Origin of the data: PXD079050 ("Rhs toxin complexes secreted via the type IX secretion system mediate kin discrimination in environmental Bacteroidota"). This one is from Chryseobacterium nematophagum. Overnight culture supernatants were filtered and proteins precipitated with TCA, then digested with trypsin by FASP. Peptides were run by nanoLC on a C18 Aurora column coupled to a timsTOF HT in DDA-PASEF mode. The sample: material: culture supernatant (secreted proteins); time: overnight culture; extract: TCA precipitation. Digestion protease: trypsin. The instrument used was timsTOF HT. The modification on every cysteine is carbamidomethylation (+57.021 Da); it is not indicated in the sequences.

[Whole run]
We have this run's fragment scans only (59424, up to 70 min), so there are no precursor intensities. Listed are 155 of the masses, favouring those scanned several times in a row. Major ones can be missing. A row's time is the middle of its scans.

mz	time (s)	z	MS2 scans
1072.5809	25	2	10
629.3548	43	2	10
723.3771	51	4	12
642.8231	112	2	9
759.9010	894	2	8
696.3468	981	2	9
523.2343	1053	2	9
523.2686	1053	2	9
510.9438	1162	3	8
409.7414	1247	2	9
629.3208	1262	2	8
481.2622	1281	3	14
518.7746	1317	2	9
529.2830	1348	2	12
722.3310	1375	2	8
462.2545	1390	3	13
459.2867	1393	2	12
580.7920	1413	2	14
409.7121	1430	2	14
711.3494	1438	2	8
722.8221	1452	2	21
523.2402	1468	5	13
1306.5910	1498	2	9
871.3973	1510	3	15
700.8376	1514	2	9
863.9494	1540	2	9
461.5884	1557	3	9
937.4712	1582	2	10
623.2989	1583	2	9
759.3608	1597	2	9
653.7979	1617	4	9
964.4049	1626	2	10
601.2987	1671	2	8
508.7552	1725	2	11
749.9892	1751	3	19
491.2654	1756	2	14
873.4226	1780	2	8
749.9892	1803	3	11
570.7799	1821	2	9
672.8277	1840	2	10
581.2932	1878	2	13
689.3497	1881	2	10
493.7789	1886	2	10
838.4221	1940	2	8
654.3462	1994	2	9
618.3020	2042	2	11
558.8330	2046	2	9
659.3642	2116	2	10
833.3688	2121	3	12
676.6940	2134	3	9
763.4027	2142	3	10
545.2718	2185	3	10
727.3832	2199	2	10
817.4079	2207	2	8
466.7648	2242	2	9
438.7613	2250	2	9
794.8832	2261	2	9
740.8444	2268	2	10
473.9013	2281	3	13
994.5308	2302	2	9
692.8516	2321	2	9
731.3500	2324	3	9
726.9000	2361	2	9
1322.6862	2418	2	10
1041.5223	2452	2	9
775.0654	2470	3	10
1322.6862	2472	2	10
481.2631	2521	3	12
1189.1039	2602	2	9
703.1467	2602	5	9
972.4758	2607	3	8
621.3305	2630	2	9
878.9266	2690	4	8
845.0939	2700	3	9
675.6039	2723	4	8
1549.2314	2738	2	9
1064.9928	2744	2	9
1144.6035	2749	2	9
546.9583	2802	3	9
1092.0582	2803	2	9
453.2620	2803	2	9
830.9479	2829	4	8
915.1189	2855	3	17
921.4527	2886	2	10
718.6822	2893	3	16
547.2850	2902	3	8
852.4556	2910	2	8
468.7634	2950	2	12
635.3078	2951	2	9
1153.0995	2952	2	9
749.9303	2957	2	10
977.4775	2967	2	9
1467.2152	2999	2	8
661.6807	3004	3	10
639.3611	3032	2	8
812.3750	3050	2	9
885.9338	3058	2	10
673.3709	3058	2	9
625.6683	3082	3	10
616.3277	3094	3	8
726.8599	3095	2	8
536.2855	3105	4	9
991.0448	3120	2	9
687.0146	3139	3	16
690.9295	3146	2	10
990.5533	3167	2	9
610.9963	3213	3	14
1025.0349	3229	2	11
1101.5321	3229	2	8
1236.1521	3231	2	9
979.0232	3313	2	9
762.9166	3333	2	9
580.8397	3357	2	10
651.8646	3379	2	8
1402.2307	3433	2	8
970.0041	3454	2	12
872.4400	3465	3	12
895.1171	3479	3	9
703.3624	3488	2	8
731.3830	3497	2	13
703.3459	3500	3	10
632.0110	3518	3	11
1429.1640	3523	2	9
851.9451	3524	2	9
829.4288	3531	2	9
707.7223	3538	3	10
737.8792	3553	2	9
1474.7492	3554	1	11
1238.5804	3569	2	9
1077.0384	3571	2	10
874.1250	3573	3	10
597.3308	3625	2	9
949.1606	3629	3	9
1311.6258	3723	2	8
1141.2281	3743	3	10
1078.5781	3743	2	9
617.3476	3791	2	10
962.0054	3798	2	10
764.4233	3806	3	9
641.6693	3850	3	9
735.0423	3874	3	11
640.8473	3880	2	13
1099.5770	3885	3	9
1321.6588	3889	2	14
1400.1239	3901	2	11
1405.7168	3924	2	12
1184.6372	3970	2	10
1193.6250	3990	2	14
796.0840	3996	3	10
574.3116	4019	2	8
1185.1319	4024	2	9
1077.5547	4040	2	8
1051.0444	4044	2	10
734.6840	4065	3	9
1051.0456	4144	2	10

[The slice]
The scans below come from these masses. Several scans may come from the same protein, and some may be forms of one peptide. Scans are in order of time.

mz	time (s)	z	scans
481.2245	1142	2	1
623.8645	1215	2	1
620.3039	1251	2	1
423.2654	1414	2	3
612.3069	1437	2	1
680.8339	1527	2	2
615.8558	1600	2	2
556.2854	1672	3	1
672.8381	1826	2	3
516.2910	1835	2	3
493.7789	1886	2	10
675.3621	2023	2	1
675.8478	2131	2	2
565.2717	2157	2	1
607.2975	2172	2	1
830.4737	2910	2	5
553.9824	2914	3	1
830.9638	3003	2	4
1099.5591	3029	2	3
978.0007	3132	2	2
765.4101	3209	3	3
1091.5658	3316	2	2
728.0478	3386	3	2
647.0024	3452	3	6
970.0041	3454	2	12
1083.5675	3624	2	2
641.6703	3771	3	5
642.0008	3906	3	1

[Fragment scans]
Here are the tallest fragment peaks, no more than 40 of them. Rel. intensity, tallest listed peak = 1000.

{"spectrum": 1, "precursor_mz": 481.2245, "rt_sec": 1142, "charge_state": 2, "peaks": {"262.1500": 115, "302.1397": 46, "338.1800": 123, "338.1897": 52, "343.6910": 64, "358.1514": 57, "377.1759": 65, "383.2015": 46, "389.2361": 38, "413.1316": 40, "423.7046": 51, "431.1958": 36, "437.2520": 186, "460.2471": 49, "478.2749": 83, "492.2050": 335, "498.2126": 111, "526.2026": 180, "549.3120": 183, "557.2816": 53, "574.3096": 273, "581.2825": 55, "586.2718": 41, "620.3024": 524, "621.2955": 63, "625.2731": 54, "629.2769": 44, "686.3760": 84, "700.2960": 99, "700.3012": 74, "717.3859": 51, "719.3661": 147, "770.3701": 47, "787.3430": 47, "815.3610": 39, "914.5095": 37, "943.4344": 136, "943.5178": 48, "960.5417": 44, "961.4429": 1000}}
Candidate: [-17.0265]-QMVKDDSR
Reliability: 99%
From: Insulinase family protein (D1632_06190, A0A3M7L9I9)
Labelled peaks: {"961.4429": "prec", "620.3024": "y5", "492.2050": "y4", "719.3661": "y6", "262.1500": "y2", "700.2960": "b6", "377.1759": "y3", "302.1397": "y5-17^2"}

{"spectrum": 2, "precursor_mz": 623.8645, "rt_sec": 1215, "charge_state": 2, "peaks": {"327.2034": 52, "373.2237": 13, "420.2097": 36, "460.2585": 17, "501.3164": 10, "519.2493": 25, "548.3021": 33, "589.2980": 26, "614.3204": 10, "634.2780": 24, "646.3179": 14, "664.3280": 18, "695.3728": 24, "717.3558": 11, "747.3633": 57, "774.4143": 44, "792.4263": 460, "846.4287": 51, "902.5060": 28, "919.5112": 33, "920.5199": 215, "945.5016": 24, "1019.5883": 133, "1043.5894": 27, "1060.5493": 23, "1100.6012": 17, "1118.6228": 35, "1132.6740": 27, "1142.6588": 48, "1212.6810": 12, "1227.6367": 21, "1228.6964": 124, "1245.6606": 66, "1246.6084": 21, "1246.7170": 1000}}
Candidate: NLVKPFKSEGK
Reliability: 99%
From: Insulinase family protein (D1632_06190, A0A3M7L9I9)
Labelled peaks: {"1246.7170": "prec", "792.4263": "y7", "920.5199": "y8", "1019.5883": "y9", "327.2034": "b3", "774.4143": "y7-18", "420.2097": "y4", "548.3021": "y5", "902.5060": "y8-18", "1132.6740": "y10", "1043.5894": "b9", "589.2980": "internal-PFKSE", "695.3728": "y6", "460.2585": "internal-PFKS", "1100.6012": "b10", "646.3179": "internal-PFKSEG", "373.2237": "internal-KPF", "501.3164": "internal-KPFK"}
Looks chimeric with: GKNVVLDGSAER, 2+, precursor 622.84. Ions: y5 519.2493, y6 634.2780, y7 747.3633, y8 846.4287, y9 945.5016

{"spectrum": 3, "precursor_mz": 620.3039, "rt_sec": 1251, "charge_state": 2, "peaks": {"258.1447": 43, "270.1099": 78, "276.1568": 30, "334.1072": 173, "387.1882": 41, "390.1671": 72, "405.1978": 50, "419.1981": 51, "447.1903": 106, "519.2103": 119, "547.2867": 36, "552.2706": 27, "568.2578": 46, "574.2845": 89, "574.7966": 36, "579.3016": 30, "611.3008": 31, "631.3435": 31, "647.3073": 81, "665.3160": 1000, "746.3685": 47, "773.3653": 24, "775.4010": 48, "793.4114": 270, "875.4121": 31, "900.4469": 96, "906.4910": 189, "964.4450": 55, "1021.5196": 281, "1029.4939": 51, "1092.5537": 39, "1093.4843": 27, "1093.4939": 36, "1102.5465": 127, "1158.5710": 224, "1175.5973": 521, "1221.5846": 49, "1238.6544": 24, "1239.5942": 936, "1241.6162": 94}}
Candidate: M[+15.9949]ADLKPYEEK
Reliability: 99%
From: Insulinase family protein (D1632_06190, A0A3M7L9I9)
Labelled peaks: {"665.3160": "y5", "1239.5942": "prec", "1021.5196": "y8", "793.4114": "y6", "906.4910": "y7", "334.1072": "b3", "519.2103": "internal-PYEE", "447.1903": "b4", "900.4469": "b8-64", "647.3073": "y5-18", "270.1099": "b3-64", "390.1671": "internal-PYE", "964.4450": "b8", "1029.4939": "b9-64", "419.1981": "a4", "405.1978": "y3", "775.4010": "y6-18", "568.2578": "y4", "258.1447": "y2-18", "387.1882": "y3-18", "1092.5537": "y9", "611.3008": "prec-18^2", "276.1568": "y2", "1093.4843": "b9"}

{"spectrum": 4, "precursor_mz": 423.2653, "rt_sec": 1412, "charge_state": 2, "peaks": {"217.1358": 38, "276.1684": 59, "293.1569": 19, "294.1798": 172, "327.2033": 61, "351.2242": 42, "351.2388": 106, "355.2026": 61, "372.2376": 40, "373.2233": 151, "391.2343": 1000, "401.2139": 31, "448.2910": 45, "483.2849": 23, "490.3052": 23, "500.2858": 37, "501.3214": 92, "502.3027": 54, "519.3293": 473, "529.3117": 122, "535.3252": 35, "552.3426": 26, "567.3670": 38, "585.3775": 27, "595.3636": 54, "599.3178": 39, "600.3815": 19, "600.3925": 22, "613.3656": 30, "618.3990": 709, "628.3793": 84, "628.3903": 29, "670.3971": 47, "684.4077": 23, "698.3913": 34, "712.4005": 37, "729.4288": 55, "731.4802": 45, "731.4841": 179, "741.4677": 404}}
Compared with scan 2, the neutral mass is about 401.20 Da lighter. Recurring here: that scan's b3. Moved by the same mass: scan 2's y6 to 294.1798 (y2 here), y7 to 391.2343 (y3 here), y8 to 519.3293 (y4 here), y9 to 618.3990 (y5 here), y10 to 731.4802 (y6 here).
Candidate: NLVKPFK
Reliability: 99%
From: Insulinase family protein (D1632_06190, A0A3M7L9I9)
Labelled peaks: {"391.2343": "y3", "618.3990": "y5", "519.3293": "y4", "294.1798": "y2", "373.2233": "y3-18", "501.3214": "y4-18", "327.2033": "b3", "276.1684": "y2-18", "502.3027": "y4-17", "731.4802": "y6", "535.3252": "b5-17"}

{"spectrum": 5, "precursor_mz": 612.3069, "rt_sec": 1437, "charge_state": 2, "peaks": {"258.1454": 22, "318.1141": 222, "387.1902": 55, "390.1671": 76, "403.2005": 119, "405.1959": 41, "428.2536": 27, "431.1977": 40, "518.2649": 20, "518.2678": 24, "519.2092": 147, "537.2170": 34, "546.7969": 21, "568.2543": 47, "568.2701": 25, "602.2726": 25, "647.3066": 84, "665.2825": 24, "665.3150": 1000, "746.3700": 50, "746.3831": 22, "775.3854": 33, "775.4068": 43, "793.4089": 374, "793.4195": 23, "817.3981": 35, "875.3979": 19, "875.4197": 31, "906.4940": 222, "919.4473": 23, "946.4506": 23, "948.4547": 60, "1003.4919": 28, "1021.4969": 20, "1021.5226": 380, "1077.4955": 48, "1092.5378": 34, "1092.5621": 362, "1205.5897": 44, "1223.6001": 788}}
Compared with scan 3, the neutral mass is about 15.99 Da lighter. Shared peaks include that scan's y3, y4, y5, y6, y7, y8 and y9. Moved by the same mass: that scan's b3 to 318.1141, b4 to 431.1977, b8 to 948.4547, b9 to 1077.4955.
Candidate: MADLKPYEEK
Reliability: 99%
From: Insulinase family protein (D1632_06190, A0A3M7L9I9)
Labelled peaks: {"665.3150": "y5", "1223.6001": "prec", "1021.5226": "y8", "793.4089": "y6", "1092.5621": "y9", "318.1141": "b3", "906.4940": "y7", "519.2092": "internal-PYEE", "403.2005": "a4", "647.3066": "y5-18", "390.1671": "internal-PYE", "948.4547": "b8", "387.1902": "y3-18", "1077.4955": "b9", "568.2543": "y4", "775.4068": "y6-18", "405.1959": "y3", "431.1977": "b4", "428.2536": "internal-ADLK", "258.1454": "y2-18", "518.2649": "internal-KPYE"}

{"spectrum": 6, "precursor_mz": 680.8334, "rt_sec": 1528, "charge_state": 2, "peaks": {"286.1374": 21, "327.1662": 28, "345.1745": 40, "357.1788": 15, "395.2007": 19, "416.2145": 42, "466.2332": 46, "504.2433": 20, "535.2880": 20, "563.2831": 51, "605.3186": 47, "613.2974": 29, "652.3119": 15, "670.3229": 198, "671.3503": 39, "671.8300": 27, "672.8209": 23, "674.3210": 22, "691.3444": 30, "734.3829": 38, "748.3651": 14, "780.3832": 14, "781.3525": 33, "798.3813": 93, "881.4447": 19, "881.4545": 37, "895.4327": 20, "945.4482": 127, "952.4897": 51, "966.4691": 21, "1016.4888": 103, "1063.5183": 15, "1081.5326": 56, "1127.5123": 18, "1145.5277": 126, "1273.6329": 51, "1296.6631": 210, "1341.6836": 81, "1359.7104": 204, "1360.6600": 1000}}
Candidate: SKEAFQGFAM[+15.9949]TK
Reliability: 99%
From: Insulinase family protein (D1632_06190, A0A3M7L9I9)
Labelled peaks: {"1360.6600": "prec", "670.3229": "y6", "945.4482": "y8", "1145.5277": "y10", "1016.4888": "y9", "798.3813": "y7", "1081.5326": "y10-64", "1273.6329": "y11", "563.2831": "b5", "952.4897": "y9-64", "466.2332": "y4", "416.2145": "b4", "345.1745": "b3", "734.3829": "y7-64", "881.4545": "y8-64", "781.3525": "y7-17", "691.3444": "b6", "613.2974": "y5", "327.1662": "b3-18", "671.8300": "prec-18^2", "674.3210": "b6-17", "966.4691": "b9", "895.4327": "b8", "535.2880": "a5", "395.2007": "y3", "1127.5123": "y10-18", "652.3119": "y6-18", "748.3651": "b7"}

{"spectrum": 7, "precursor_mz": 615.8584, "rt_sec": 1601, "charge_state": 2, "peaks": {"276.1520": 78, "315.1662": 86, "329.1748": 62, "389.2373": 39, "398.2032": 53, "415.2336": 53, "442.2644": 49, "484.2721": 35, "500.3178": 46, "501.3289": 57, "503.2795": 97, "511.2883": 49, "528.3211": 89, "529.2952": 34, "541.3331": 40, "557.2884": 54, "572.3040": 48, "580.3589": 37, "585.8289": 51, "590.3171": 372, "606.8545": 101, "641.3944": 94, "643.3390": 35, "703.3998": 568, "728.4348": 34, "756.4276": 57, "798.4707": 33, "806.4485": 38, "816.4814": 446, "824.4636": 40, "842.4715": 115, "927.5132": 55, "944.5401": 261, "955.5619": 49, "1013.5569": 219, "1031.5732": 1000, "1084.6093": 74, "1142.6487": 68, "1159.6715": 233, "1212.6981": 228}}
Candidate: AKSQILSNLEK
Reliability: 99%
From: Insulinase family protein (D1632_06190, A0A3M7L9I9)
Labelled peaks: {"1031.5732": "y9", "703.3998": "y6", "816.4814": "y7", "590.3171": "y5", "944.5401": "y8", "1159.6715": "y10", "1013.5569": "y9-18", "842.4715": "b8", "606.8545": "prec-18^2", "503.2795": "y4", "641.3944": "b6", "528.3211": "b5", "315.1662": "internal-LSN", "276.1520": "y2", "1084.6093": "b10", "1142.6487": "y10-17", "927.5132": "y8-17", "415.2336": "b4", "398.2032": "b4-17", "511.2883": "b5-17", "442.2644": "internal-SQIL", "955.5619": "b9", "572.3040": "y5-18", "500.3178": "a5", "824.4636": "b8-18", "389.2373": "y3", "728.4348": "b7", "798.4707": "y7-18"}

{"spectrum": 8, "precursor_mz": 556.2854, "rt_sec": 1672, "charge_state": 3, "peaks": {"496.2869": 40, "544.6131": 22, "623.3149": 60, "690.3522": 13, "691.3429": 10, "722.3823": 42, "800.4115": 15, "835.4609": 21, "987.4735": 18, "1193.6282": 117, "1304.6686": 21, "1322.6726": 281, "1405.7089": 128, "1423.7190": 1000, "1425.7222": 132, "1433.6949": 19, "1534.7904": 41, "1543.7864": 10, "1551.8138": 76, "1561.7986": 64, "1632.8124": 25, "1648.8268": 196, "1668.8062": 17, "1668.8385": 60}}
Candidate: DKTESDRLVGEYVR
Reliability: 99%
From: Insulinase family protein (D1632_06190, A0A3M7L9I9)
Labelled peaks: {"1423.7190": "y12", "1322.6726": "y11", "1405.7089": "y12-18", "1193.6282": "y10", "1551.8138": "y13", "623.3149": "y5", "722.3823": "y6", "1534.7904": "y13-17", "496.2869": "y8^2", "1304.6686": "y11-18", "835.4609": "y7"}

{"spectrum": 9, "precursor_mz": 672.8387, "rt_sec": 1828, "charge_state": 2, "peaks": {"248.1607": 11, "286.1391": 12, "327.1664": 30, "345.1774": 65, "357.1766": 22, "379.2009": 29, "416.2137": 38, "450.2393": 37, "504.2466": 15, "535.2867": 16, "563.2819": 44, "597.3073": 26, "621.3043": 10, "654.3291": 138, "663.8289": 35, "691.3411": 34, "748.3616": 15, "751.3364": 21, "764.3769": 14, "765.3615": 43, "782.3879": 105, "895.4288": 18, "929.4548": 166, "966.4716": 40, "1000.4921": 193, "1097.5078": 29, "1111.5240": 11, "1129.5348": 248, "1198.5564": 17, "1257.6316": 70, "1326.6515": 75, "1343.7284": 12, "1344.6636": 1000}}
Against scan 6, this peptide measures about 15.99 Da lighter. The peaks in common include scan 6's b3, b4, b5, b6, b7, b8 and b9. Shifted by that mass: scan 6's y3 to 379.2009, y4 to 450.2393, y5 to 597.3073, y6 to 654.3291, y7 to 782.3879.
Candidate: SKEAFQGFAMTK
Reliability: 99%
From: Insulinase family protein (D1632_06190, A0A3M7L9I9)
Labelled peaks: {"1344.6636": "prec", "1129.5348": "y10", "1000.4921": "y9", "929.4548": "y8", "654.3291": "y6", "782.3879": "y7", "1257.6316": "y11", "345.1774": "b3", "563.2819": "b5", "765.3615": "y7-17", "966.4716": "b9", "416.2137": "b4", "450.2393": "y4", "663.8289": "prec-18^2", "691.3411": "b6", "327.1664": "b3-18", "379.2009": "y3", "1097.5078": "b10", "597.3073": "y5", "895.4288": "b8", "1198.5564": "b11", "535.2867": "a5", "748.3616": "b7", "764.3769": "y7-18", "1111.5240": "y10-18", "248.1607": "y2"}

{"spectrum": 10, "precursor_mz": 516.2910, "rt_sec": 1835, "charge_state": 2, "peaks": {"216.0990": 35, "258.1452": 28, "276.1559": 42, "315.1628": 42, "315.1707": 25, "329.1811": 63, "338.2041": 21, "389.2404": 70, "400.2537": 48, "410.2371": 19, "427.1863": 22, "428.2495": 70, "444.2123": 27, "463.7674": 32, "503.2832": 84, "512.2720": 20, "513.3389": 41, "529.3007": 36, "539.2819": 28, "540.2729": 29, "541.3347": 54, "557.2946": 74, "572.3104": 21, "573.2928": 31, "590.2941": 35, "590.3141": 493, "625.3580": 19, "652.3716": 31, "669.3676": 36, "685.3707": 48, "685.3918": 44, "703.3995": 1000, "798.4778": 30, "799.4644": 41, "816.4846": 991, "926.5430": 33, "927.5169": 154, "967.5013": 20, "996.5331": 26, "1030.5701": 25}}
Compared with scan 7, the neutral mass is about 199.13 Da lighter. Shared peaks include that scan's y2, y3, y4, y5, y6 and y7. Moved by the same mass: scan 7's b4 to 216.0990 (b2 here), b5 to 329.1811 (b3 here), b7 to 529.3007 (b5 here).
Candidate: SQILSNLEK
Reliability: 99%
From: Insulinase family protein (D1632_06190, A0A3M7L9I9)
Labelled peaks: {"703.3995": "y6", "816.4846": "y7", "590.3141": "y5", "927.5169": "y8-17", "503.2832": "y4", "389.2404": "y3", "428.2495": "internal-ILSN", "329.1811": "b3", "685.3918": "y6-18", "276.1559": "y2", "799.4644": "y7-17", "529.3007": "b5", "216.0990": "b2", "463.7674": "y8-18^2", "573.2928": "y5-17", "798.4778": "y7-18", "258.1452": "y2-18", "444.2123": "internal-SNLE", "572.3104": "y5-18", "512.2720": "b5-17"}

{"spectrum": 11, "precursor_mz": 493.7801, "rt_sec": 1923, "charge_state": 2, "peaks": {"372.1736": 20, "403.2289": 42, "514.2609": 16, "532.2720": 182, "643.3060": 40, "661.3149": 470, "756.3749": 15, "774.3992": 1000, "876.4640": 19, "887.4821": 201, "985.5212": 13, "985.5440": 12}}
Candidate: VLLEEVER
Reliability: 99%
From: Insulinase family protein (D1632_06190, A0A3M7L9I9)
Labelled peaks: {"774.3992": "y6", "661.3149": "y5", "887.4821": "y7", "532.2720": "y4", "403.2289": "y3", "643.3060": "y5-18", "372.1736": "internal-LEE", "514.2609": "y4-18"}

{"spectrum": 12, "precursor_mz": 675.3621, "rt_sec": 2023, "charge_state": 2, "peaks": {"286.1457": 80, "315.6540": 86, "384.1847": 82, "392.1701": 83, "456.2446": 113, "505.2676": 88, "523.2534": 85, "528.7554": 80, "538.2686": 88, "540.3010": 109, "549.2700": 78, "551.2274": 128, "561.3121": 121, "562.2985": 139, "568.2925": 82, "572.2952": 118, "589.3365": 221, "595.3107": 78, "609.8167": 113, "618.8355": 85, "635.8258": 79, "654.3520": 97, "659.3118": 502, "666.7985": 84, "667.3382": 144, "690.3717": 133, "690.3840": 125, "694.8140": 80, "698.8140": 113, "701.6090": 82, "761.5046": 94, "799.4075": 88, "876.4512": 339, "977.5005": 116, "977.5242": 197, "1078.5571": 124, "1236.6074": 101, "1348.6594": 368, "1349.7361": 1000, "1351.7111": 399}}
Candidate: LGTTTWTLSNGAK
Reliability: 99%
From: Insulinase family protein (D1632_06190, A0A3M7L9I9)
Labelled peaks: {"876.4512": "y8", "589.3365": "y6", "690.3840": "y7", "1078.5571": "y10", "572.2952": "y6-17", "977.5005": "y9", "609.8167": "y12-18^2", "456.2446": "b5-18", "1236.6074": "y12"}

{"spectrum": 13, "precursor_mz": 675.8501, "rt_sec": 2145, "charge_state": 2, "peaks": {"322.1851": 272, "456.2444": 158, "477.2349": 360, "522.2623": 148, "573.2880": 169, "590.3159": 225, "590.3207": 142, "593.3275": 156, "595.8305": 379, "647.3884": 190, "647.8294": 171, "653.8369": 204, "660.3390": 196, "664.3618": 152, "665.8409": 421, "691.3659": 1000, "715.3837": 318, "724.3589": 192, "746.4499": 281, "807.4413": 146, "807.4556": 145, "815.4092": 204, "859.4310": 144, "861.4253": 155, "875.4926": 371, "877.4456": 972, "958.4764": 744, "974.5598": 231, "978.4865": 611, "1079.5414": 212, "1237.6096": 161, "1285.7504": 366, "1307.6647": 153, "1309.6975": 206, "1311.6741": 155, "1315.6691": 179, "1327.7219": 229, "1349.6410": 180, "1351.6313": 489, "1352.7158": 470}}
Compared with scan 12, the neutral mass is about 0.98 Da heavier. Shifted by that mass: scan 12's y6 to 590.3159, y7 to 691.3659, y8 to 877.4456, y9 to 978.4865, y10 to 1079.5414.
Candidate: LGTTTWTLSN[+0.9840]GAK
Reliability: 90%
From: Insulinase family protein (D1632_06190, A0A3M7L9I9)
Labelled peaks: {"691.3659": "y7", "877.4456": "y8", "978.4865": "y9", "477.2349": "y5", "590.3159": "y6", "1079.5414": "y10", "660.3390": "b6", "573.2880": "y6-17", "1237.6096": "y12", "456.2444": "b5-18", "859.4310": "y8-18"}

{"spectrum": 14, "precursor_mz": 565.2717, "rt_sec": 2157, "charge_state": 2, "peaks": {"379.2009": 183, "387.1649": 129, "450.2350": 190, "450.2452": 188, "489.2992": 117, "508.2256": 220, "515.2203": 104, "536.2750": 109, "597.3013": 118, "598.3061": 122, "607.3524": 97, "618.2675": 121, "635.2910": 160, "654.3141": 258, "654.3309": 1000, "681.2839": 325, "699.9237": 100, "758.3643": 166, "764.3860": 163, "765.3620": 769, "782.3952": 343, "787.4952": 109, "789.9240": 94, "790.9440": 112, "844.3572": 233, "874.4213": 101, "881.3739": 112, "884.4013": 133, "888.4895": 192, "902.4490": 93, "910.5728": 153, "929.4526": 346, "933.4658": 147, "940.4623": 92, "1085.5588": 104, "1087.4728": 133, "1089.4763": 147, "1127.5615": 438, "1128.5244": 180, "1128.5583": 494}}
Compared with scan 9, this peptide measures about 215.13 Da lighter. Recurring here: scan 9's y3, y4, y5, y6, y7 and y8.
Candidate: EAFQGFAMTK
Reliability: 99%
From: Insulinase family protein (D1632_06190, A0A3M7L9I9)
Labelled peaks: {"654.3309": "y6", "765.3620": "y7-17", "929.4526": "y8", "782.3952": "y7", "450.2350": "y4", "379.2009": "y3", "764.3860": "y7-18", "597.3013": "y5", "515.2203": "b5-18"}

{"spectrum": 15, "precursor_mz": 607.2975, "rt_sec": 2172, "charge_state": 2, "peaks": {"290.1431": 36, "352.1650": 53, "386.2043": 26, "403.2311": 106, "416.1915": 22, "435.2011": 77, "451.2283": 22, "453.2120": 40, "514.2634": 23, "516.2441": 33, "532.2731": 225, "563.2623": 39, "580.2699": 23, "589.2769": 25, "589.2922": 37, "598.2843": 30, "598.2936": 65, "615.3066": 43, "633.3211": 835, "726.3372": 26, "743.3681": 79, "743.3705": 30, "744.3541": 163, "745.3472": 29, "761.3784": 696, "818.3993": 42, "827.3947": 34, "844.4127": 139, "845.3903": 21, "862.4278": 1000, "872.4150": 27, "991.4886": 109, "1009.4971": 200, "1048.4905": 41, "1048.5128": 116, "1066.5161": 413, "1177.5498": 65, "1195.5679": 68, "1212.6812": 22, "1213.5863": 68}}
Candidate: FGFTQTELDR
Reliability: 99%
From: Insulinase family protein (D1632_06190, A0A3M7L9I9)
Labelled peaks: {"862.4278": "y7", "633.3211": "y5", "761.3784": "y6", "1066.5161": "y9", "532.2731": "y4", "1009.4971": "y8", "744.3541": "y6-17", "844.4127": "y7-18", "1048.5128": "y9-18", "991.4886": "y8-18", "403.2311": "y3", "743.3681": "y6-18", "435.2011": "b4-18", "1213.5863": "prec", "598.2936": "prec-18^2", "352.1650": "b3", "615.3066": "y5-18", "453.2120": "b4", "563.2623": "b5-18", "290.1431": "y2", "386.2043": "y3-17", "514.2634": "y4-18"}

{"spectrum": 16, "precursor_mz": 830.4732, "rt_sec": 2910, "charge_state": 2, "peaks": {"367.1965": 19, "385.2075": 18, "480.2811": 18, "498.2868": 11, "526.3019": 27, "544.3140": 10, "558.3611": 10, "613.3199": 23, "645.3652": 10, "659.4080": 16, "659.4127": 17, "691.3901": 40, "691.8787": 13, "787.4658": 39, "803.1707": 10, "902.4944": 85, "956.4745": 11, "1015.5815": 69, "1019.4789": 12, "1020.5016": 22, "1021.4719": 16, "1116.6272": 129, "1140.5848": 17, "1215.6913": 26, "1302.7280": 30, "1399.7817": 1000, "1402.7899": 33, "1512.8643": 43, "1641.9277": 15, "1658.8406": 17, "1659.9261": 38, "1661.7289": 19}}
Candidate: FLPSVTLDQTNAIIK
Reliability: 99%
From: Insulinase family protein (D1632_06190, A0A3M7L9I9)
Labelled peaks: {"1399.7817": "y13", "1116.6272": "y10", "902.4944": "y8", "1015.5815": "y9", "1512.8643": "y14", "691.3901": "y13-18^2", "787.4658": "y7", "1659.9261": "prec", "1302.7280": "y12", "526.3019": "b5-18", "1215.6913": "y11", "613.3199": "internal-PSVTLD", "385.2075": "internal-PSVT", "659.4080": "y6", "691.8787": "y13-17^2", "645.3652": "b6", "558.3611": "y5", "544.3140": "b5"}

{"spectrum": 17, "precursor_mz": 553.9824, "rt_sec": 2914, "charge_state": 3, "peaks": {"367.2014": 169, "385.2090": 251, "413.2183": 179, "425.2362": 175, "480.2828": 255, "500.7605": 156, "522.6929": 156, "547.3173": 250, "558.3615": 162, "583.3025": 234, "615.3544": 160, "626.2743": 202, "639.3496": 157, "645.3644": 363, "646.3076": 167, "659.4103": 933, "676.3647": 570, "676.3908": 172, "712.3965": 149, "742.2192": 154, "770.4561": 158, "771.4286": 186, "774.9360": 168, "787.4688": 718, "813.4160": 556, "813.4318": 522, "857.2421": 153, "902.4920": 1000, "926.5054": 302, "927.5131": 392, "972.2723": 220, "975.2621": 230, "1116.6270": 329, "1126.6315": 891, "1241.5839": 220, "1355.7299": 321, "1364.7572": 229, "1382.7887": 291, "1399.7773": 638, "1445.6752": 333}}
The same neutral mass as scan 16, in a different charge state and at about the same time. The peaks in common include scan 16's b6, y5, y6, y7, y8, y10 and y13.
Candidate: FLPSVTLDQTNAIIK
Reliability: 99%
From: Insulinase family protein (D1632_06190, A0A3M7L9I9)
Labelled peaks: {"902.4920": "y8", "659.4103": "y6", "787.4688": "y7", "1399.7773": "y13", "645.3644": "b6", "1116.6270": "y10", "385.2090": "internal-PSVT", "558.3615": "y5"}

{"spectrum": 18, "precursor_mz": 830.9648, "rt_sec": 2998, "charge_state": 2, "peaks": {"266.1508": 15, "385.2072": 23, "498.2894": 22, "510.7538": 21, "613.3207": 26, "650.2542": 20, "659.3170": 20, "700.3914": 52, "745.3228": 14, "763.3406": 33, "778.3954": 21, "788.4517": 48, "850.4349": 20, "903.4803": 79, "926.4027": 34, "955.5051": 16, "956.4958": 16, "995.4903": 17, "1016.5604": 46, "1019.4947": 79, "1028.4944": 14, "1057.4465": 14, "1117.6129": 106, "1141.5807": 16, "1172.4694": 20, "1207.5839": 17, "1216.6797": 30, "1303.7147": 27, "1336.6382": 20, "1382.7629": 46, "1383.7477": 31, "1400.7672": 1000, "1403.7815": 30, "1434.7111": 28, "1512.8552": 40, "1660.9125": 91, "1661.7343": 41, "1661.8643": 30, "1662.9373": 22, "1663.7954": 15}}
Relative to scan 16, the neutral mass is about 0.98 Da heavier. Shifted by that mass: that scan's y7 to 788.4517, y8 to 903.4803, y9 to 1016.5604, y10 to 1117.6129, y11 to 1216.6797.
Candidate: FLPSVTLDQ[+0.9840]TNAIIK
Reliability: 65%
Not ruled out: FLPSVTLDQTN[+0.9840]AIIK, 30%
Localization is not certain.
From: Insulinase family protein (D1632_06190, A0A3M7L9I9)
Labelled peaks under the best match: {"1400.7672": "y13", "1117.6129": "y10", "1660.9125": "prec", "903.4803": "y8", "788.4517": "y7", "1382.7629": "y13-18", "1016.5604": "y9", "1383.7477": "y13-17", "1216.6797": "y11", "1303.7147": "y12", "613.3207": "internal-PSVTLD", "385.2072": "internal-PSVT", "498.2894": "internal-PSVTL"}

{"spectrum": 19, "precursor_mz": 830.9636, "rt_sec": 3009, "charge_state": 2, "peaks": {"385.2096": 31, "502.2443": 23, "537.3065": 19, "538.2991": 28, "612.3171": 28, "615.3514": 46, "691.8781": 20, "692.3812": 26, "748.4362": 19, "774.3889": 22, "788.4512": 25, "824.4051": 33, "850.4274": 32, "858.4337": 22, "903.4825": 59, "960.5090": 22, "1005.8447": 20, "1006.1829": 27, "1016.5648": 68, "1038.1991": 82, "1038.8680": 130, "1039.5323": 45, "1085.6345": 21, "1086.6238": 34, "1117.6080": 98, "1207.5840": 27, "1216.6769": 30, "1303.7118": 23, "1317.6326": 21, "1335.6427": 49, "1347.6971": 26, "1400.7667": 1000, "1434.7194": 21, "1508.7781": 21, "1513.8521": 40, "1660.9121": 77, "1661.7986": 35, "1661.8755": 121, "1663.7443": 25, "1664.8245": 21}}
Compared with scan 16, the neutral mass is about 0.98 Da heavier. Shifted by that mass: that scan's y7 to 788.4512, y8 to 903.4825, y9 to 1016.5648, y10 to 1117.6080, y11 to 1216.6769.
Candidate: FLPSVTLDQ[+0.9840]TNAIIK
Reliability: 60%
Not ruled out: FLPSVTLDQTN[+0.9840]AIIK, 30%
Localization is not certain.
From: Insulinase family protein (D1632_06190, A0A3M7L9I9)
Labelled peaks under the best match: {"1400.7667": "y13", "1117.6080": "y10", "1660.9121": "prec", "1016.5648": "y9", "903.4825": "y8", "1513.8521": "y14", "385.2096": "internal-PSVT", "1216.6769": "y11", "692.3812": "y13-17^2", "788.4512": "y7", "1303.7118": "y12", "691.8781": "y13-18^2"}

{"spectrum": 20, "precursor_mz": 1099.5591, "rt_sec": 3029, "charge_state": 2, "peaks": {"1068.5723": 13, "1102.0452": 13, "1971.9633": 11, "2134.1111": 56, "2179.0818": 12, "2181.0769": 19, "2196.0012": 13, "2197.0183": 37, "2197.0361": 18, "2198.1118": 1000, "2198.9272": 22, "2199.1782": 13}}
Candidate: DKVIM[+15.9949]PTEAM[+15.9949]VLNTFESIK
Reliability: 60%
From: Insulinase family protein (D1632_06190, A0A3M7L9I9), if the peptide is right
Labelled peaks: {"2198.1118": "prec"}

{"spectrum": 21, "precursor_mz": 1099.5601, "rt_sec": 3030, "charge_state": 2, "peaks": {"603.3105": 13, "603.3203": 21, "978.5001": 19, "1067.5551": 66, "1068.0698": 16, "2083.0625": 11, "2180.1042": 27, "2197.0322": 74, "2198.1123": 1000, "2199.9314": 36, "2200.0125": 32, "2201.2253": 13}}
Candidate: DKVIM[+15.9949]PTEAM[+15.9949]VLNTFESIK
Reliability: 60%
From: Insulinase family protein (D1632_06190, A0A3M7L9I9), if the peptide is right
Labelled peaks: {"2198.1123": "prec", "1067.5551": "prec-64^2", "603.3203": "b5", "2083.0625": "y18"}

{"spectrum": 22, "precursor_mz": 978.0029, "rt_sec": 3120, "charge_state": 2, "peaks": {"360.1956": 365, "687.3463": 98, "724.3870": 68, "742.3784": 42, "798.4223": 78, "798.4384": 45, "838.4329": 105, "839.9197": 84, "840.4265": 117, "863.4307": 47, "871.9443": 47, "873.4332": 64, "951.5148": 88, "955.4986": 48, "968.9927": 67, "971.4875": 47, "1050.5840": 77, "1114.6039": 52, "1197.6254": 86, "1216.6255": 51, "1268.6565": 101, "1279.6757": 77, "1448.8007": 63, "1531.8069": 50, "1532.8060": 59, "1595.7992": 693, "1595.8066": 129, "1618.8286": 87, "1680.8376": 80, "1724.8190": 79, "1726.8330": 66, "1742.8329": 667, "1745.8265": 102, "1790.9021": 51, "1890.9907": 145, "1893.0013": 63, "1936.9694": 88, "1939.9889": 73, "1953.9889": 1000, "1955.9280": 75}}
Candidate: VIM[+15.9949]PTEAM[+15.9949]VLNTFESIK
Reliability: 99%
From: Insulinase family protein (D1632_06190, A0A3M7L9I9)
Labelled peaks: {"1595.7992": "y14", "1742.8329": "y15", "360.1956": "b3", "838.4329": "y7", "1268.6565": "y11", "951.5148": "y8", "1197.6254": "y10", "1724.8190": "y15-18", "1050.5840": "y9", "724.3870": "y6", "968.9927": "prec-18^2", "1532.8060": "y14-64+i", "1531.8069": "y14-64"}

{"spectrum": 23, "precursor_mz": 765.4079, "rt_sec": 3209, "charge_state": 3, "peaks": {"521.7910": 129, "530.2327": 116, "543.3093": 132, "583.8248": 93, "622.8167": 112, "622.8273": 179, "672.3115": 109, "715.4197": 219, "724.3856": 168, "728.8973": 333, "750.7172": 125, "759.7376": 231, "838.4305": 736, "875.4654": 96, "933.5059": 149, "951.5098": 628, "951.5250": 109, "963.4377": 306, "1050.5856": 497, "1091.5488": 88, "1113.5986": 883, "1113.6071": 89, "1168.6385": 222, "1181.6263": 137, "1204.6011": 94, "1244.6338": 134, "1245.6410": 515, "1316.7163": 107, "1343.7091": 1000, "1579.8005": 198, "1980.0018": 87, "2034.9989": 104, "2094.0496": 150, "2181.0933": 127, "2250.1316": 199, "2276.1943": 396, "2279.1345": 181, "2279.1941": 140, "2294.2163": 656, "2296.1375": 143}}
Relative to scan 22, this peptide measures about 339.21 Da heavier. Recurring here: that scan's y6, y7, y8 and y9.
Candidate: KDKVIMPTEAMVLNTFESIK
Reliability: 90%
From: Insulinase family protein (D1632_06190, A0A3M7L9I9)
Labelled peaks: {"1343.7091": "b12", "1113.5986": "b10", "838.4305": "y7", "2294.2163": "prec", "951.5098": "y8", "1050.5856": "y9", "728.8973": "b13^2", "759.7376": "prec-17^3", "715.4197": "b6", "1579.8005": "y14", "622.8273": "b11^2", "724.3856": "y6", "933.5059": "y8-18", "1181.6263": "y10", "1244.6338": "b11", "521.7910": "b9^2", "2034.9989": "b18"}

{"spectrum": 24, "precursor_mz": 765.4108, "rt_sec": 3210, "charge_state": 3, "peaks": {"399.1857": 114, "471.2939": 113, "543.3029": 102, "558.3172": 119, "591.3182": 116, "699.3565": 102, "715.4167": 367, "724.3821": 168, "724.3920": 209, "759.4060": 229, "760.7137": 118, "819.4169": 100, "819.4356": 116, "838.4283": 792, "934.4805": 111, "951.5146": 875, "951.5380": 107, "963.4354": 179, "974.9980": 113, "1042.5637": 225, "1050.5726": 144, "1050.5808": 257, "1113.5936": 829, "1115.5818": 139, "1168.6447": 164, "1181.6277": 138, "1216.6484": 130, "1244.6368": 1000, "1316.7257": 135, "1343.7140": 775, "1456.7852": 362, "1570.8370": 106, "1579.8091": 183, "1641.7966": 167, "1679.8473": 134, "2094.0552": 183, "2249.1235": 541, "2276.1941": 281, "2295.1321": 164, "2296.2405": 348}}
Same precursor as scan 23 and at about the same time. Shared peaks include that scan's b11, b12, y6, y7, y8, y9, y10 and y14.
Candidate: KDKVIMPTEAMVLNTFESIK
Reliability: 90%
From: Insulinase family protein (D1632_06190, A0A3M7L9I9)
Labelled peaks: {"1244.6368": "b11", "951.5146": "y8", "1113.5936": "b10", "838.4283": "y7", "1343.7140": "b12", "715.4167": "b6", "1456.7852": "b13", "1050.5808": "y9", "759.4060": "prec-18^3", "1042.5637": "b9", "724.3920": "y6", "1579.8091": "y14", "1181.6277": "y10", "1216.6484": "a11", "591.3182": "y10^2", "399.1857": "internal-PTEA", "471.2939": "b4", "934.4805": "y8-17", "1570.8370": "b14"}

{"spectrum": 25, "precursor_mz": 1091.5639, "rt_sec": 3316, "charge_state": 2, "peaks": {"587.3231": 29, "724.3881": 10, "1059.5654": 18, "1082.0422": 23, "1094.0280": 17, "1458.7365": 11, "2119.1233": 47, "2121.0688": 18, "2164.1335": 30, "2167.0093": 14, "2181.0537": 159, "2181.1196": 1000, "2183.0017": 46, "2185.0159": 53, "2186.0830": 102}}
Candidate: DKVIMPTEAM[+15.9949]VLNTFESIK
Reliability: 60%
From: Insulinase family protein (D1632_06190, A0A3M7L9I9), if the peptide is right
Labelled peaks: {"587.3231": "b5", "1059.5654": "prec-64^2", "1458.7365": "b13", "724.3881": "y6"}

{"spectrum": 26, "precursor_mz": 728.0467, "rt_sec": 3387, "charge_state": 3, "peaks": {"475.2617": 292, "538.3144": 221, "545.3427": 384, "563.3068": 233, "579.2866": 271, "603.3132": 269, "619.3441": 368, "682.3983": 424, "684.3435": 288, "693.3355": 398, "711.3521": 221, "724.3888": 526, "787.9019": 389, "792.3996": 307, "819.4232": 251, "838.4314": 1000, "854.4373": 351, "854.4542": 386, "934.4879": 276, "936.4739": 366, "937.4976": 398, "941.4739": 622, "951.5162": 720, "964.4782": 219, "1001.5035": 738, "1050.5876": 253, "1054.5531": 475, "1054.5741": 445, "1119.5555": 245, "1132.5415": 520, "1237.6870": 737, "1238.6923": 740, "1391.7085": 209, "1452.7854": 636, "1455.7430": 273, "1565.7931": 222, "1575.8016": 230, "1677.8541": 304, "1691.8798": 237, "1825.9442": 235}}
Relative to scan 22, the neutral mass is about 227.13 Da heavier. Shared peaks include that scan's y6, y7, y8 and y9.
Candidate: DKVIM[+15.9949]PTEAMVLNTFESIK
Reliability: 90%
From: Insulinase family protein (D1632_06190, A0A3M7L9I9)
Labelled peaks: {"838.4314": "y7", "1001.5035": "b9", "951.5162": "y8", "724.3888": "y6", "1132.5415": "b10", "937.4976": "b9-64", "934.4879": "y8-17", "603.3132": "b5", "1050.5876": "y9"}

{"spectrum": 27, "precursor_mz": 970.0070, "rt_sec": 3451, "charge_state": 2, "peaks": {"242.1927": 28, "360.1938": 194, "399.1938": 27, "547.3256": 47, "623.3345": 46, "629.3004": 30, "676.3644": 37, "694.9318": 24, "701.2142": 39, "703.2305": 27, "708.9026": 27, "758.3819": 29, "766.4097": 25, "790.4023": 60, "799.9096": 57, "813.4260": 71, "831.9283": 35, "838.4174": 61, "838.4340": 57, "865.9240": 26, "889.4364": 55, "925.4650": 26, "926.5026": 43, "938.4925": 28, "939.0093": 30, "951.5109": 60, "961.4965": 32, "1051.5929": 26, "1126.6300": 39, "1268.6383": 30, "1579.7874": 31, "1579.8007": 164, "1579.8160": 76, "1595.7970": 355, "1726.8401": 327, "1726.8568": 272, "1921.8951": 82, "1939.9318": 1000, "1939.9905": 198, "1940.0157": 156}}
Relative to scan 22, this peptide measures about 15.99 Da lighter. Recurring here: that scan's b3, y7 and y8. Shifted by that mass: that scan's y14 to 1579.8007, y15 to 1726.8401.
Candidate: VIM[+15.9949]PTEAMVLNTFESIK
Reliability: 90%
From: Insulinase family protein (D1632_06190, A0A3M7L9I9)
Labelled peaks: {"1726.8401": "y15", "360.1938": "b3", "1579.8007": "y14", "790.4023": "y14^2", "951.5109": "y8", "838.4340": "y7", "623.3345": "y5", "961.4965": "prec-17^2", "758.3819": "b7"}

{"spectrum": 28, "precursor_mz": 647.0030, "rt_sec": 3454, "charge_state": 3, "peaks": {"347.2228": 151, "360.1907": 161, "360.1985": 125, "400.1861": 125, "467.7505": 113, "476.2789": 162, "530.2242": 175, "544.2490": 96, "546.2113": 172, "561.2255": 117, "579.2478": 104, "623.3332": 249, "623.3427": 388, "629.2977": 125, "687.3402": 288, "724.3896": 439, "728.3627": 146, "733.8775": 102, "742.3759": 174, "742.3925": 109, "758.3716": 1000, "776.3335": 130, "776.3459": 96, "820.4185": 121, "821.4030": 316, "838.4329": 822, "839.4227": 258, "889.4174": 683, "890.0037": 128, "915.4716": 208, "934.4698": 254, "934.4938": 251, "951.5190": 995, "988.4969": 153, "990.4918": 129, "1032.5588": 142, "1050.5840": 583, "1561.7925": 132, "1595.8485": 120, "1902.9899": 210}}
The same neutral mass as scan 27, in a different charge state and at about the same time. Shared peaks include that scan's b3, b7, y5, y7 and y8.
Candidate: VIM[+15.9949]PTEAMVLNTFESIK
Reliability: 99%
From: Insulinase family protein (D1632_06190, A0A3M7L9I9)
Labelled peaks: {"758.3716": "b7", "951.5190": "y8", "838.4329": "y7", "889.4174": "b8", "1050.5840": "y9", "724.3896": "y6", "623.3427": "y5", "821.4030": "y7-17", "687.3402": "b6", "934.4938": "y8-17", "476.2789": "y4", "988.4969": "b9", "1561.7925": "y14-18", "360.1985": "b3", "629.2977": "internal-PTEAMV", "820.4185": "y7-18", "467.7505": "y8-17^2"}

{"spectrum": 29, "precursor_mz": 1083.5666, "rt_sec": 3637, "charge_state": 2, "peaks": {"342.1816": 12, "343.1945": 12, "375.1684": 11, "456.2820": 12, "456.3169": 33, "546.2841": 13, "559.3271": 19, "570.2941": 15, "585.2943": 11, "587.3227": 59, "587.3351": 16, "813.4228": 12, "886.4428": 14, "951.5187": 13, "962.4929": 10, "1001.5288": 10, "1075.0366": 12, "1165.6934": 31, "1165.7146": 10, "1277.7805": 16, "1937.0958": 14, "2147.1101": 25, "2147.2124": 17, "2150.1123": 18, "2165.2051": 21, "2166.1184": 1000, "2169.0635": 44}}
Relative to scan 24, this peptide measures about 128.09 Da lighter. Shared peaks include that scan's y8. Moved by the same mass: scan 24's b4 to 343.1945 (b3 here), b6 to 587.3227 (b5 here).
Candidate: DKVIMPTEAMVLNTFESIK
Reliability: 60%
From: Insulinase family protein (D1632_06190, A0A3M7L9I9), if the peptide is right
Labelled peaks: {"2166.1184": "prec", "587.3227": "b5", "559.3271": "a5", "570.2941": "b5-17", "951.5187": "y8", "456.2820": "b4", "343.1945": "b3", "1075.0366": "prec-17^2"}

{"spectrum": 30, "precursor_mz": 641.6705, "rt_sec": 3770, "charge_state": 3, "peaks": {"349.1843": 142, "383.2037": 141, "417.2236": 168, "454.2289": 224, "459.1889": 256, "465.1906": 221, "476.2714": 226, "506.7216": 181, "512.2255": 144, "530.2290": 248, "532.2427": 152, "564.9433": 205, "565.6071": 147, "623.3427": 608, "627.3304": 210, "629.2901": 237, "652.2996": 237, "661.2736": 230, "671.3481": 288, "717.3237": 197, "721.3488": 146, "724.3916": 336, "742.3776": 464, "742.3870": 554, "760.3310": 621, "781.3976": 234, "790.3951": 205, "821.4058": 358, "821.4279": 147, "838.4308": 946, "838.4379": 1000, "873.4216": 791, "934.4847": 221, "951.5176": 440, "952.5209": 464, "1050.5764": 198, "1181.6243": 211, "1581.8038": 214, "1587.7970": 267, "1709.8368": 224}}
Against scan 28, this peptide measures about 16.00 Da lighter. Recurring here: scan 28's y4, y5, y6, y7, y8 and y9. Moved by the same mass: that scan's b6 to 671.3481, b7 to 742.3776, b8 to 873.4216.
Candidate: VIMPTEAMVLNTFESIK
Reliability: 99%
From: Insulinase family protein (D1632_06190, A0A3M7L9I9)
Labelled peaks: {"838.4308": "y7", "873.4216": "b8", "623.3427": "y5", "742.3776": "b7", "952.5209": "y8+i", "951.5176": "y8", "821.4058": "y7-17", "724.3916": "y6", "671.3481": "b6", "459.1889": "internal-MPTE", "530.2290": "internal-PTEAM", "781.3976": "y14-18^2", "476.2714": "y4", "934.4847": "y8-17", "1181.6243": "y10", "790.3951": "y14^2", "1050.5764": "y9"}

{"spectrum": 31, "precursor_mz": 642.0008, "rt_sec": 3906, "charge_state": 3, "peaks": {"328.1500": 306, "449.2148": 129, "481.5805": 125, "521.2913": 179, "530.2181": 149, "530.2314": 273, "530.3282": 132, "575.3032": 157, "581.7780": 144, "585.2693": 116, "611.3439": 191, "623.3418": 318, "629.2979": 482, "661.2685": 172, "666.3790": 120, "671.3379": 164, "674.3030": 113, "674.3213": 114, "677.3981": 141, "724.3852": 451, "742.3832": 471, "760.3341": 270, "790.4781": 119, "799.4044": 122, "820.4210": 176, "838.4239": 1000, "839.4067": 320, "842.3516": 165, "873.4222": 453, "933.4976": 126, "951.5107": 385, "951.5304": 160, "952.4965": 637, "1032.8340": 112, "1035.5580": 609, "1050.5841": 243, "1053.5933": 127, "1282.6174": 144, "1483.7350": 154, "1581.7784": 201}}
Candidate: VIMPTEAMVLNTFESIK via the M+1 peak
Reliability: 85%
From: Insulinase family protein (D1632_06190, A0A3M7L9I9)
Labelled peaks: {"838.4239": "y7", "629.2979": "internal-PTEAMV", "742.3832": "b7", "873.4222": "b8", "724.3852": "y6", "951.5107": "y8", "623.3418": "y5", "328.1500": "internal-PTE", "530.2314": "internal-PTEAM", "1050.5841": "y9", "820.4210": "y7-18", "671.3379": "b6", "933.4976": "y8-18"}

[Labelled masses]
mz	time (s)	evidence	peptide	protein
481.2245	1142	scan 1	[-17.0265]-QMVKDDSR	Insulinase family protein (A0A3M7L9I9)
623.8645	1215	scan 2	NLVKPFKSEGK	Insulinase family protein (A0A3M7L9I9)
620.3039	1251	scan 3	M[+15.9949]ADLKPYEEK	Insulinase family protein (A0A3M7L9I9)
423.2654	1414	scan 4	NLVKPFK	Insulinase family protein (A0A3M7L9I9)
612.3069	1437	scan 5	MADLKPYEEK	Insulinase family protein (A0A3M7L9I9)
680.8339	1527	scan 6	SKEAFQGFAM[+15.9949]TK	Insulinase family protein (A0A3M7L9I9)
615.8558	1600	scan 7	AKSQILSNLEK	Insulinase family protein (A0A3M7L9I9)
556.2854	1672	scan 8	DKTESDRLVGEYVR	Insulinase family protein (A0A3M7L9I9)
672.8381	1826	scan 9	SKEAFQGFAMTK	Insulinase family protein (A0A3M7L9I9)
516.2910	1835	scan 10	SQILSNLEK	Insulinase family protein (A0A3M7L9I9)
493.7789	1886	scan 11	VLLEEVER	Insulinase family protein (A0A3M7L9I9)
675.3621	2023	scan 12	LGTTTWTLSNGAK	Insulinase family protein (A0A3M7L9I9)
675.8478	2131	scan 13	LGTTTWTLSN[+0.9840]GAK	Insulinase family protein (A0A3M7L9I9)
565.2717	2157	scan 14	EAFQGFAMTK	Insulinase family protein (A0A3M7L9I9)
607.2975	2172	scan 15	FGFTQTELDR	Insulinase family protein (A0A3M7L9I9)
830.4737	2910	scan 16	FLPSVTLDQTNAIIK	Insulinase family protein (A0A3M7L9I9)
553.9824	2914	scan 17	FLPSVTLDQTNAIIK	Insulinase family protein (A0A3M7L9I9)
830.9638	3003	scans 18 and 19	FLPSVTLDQ[+0.9840]TNAIIK (site uncertain)	Insulinase family protein (A0A3M7L9I9)
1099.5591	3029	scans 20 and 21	DKVIM[+15.9949]PTEAM[+15.9949]VLNTFESIK (uncertain)	Insulinase family protein (A0A3M7L9I9), if the peptide is right
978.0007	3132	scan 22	VIM[+15.9949]PTEAM[+15.9949]VLNTFESIK	Insulinase family protein (A0A3M7L9I9)
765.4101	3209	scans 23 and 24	KDKVIMPTEAMVLNTFESIK	Insulinase family protein (A0A3M7L9I9)
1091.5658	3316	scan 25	DKVIMPTEAM[+15.9949]VLNTFESIK (uncertain)	Insulinase family protein (A0A3M7L9I9), if the peptide is right
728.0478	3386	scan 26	DKVIM[+15.9949]PTEAMVLNTFESIK	Insulinase family protein (A0A3M7L9I9)
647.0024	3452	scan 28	VIM[+15.9949]PTEAMVLNTFESIK	Insulinase family protein (A0A3M7L9I9)
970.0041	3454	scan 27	VIM[+15.9949]PTEAMVLNTFESIK	Insulinase family protein (A0A3M7L9I9)
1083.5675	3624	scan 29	DKVIMPTEAMVLNTFESIK (uncertain)	Insulinase family protein (A0A3M7L9I9), if the peptide is right
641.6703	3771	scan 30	VIMPTEAMVLNTFESIK	Insulinase family protein (A0A3M7L9I9)
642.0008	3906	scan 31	VIMPTEAMVLNTFESIK via the M+1 peak	Insulinase family protein (A0A3M7L9I9)

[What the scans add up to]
- Scans 1, 2, 3, 4, 5, 6, 7, 8, 9, 10, 11, 12, 13, 14, 15, 16, 17, 18, 19, 22, 23, 24, 26, 27, 28, 30 and 31: 16 peptides of Insulinase family protein (D1632_06190, A0A3M7L9I9). These scans cover residues 339-350, 360-367, 371-391, 397-410, 431-453, 462-491, 496-506 and 516-528 of its 952 residues. Scans 20, 21, 25 and 29 may belong here too.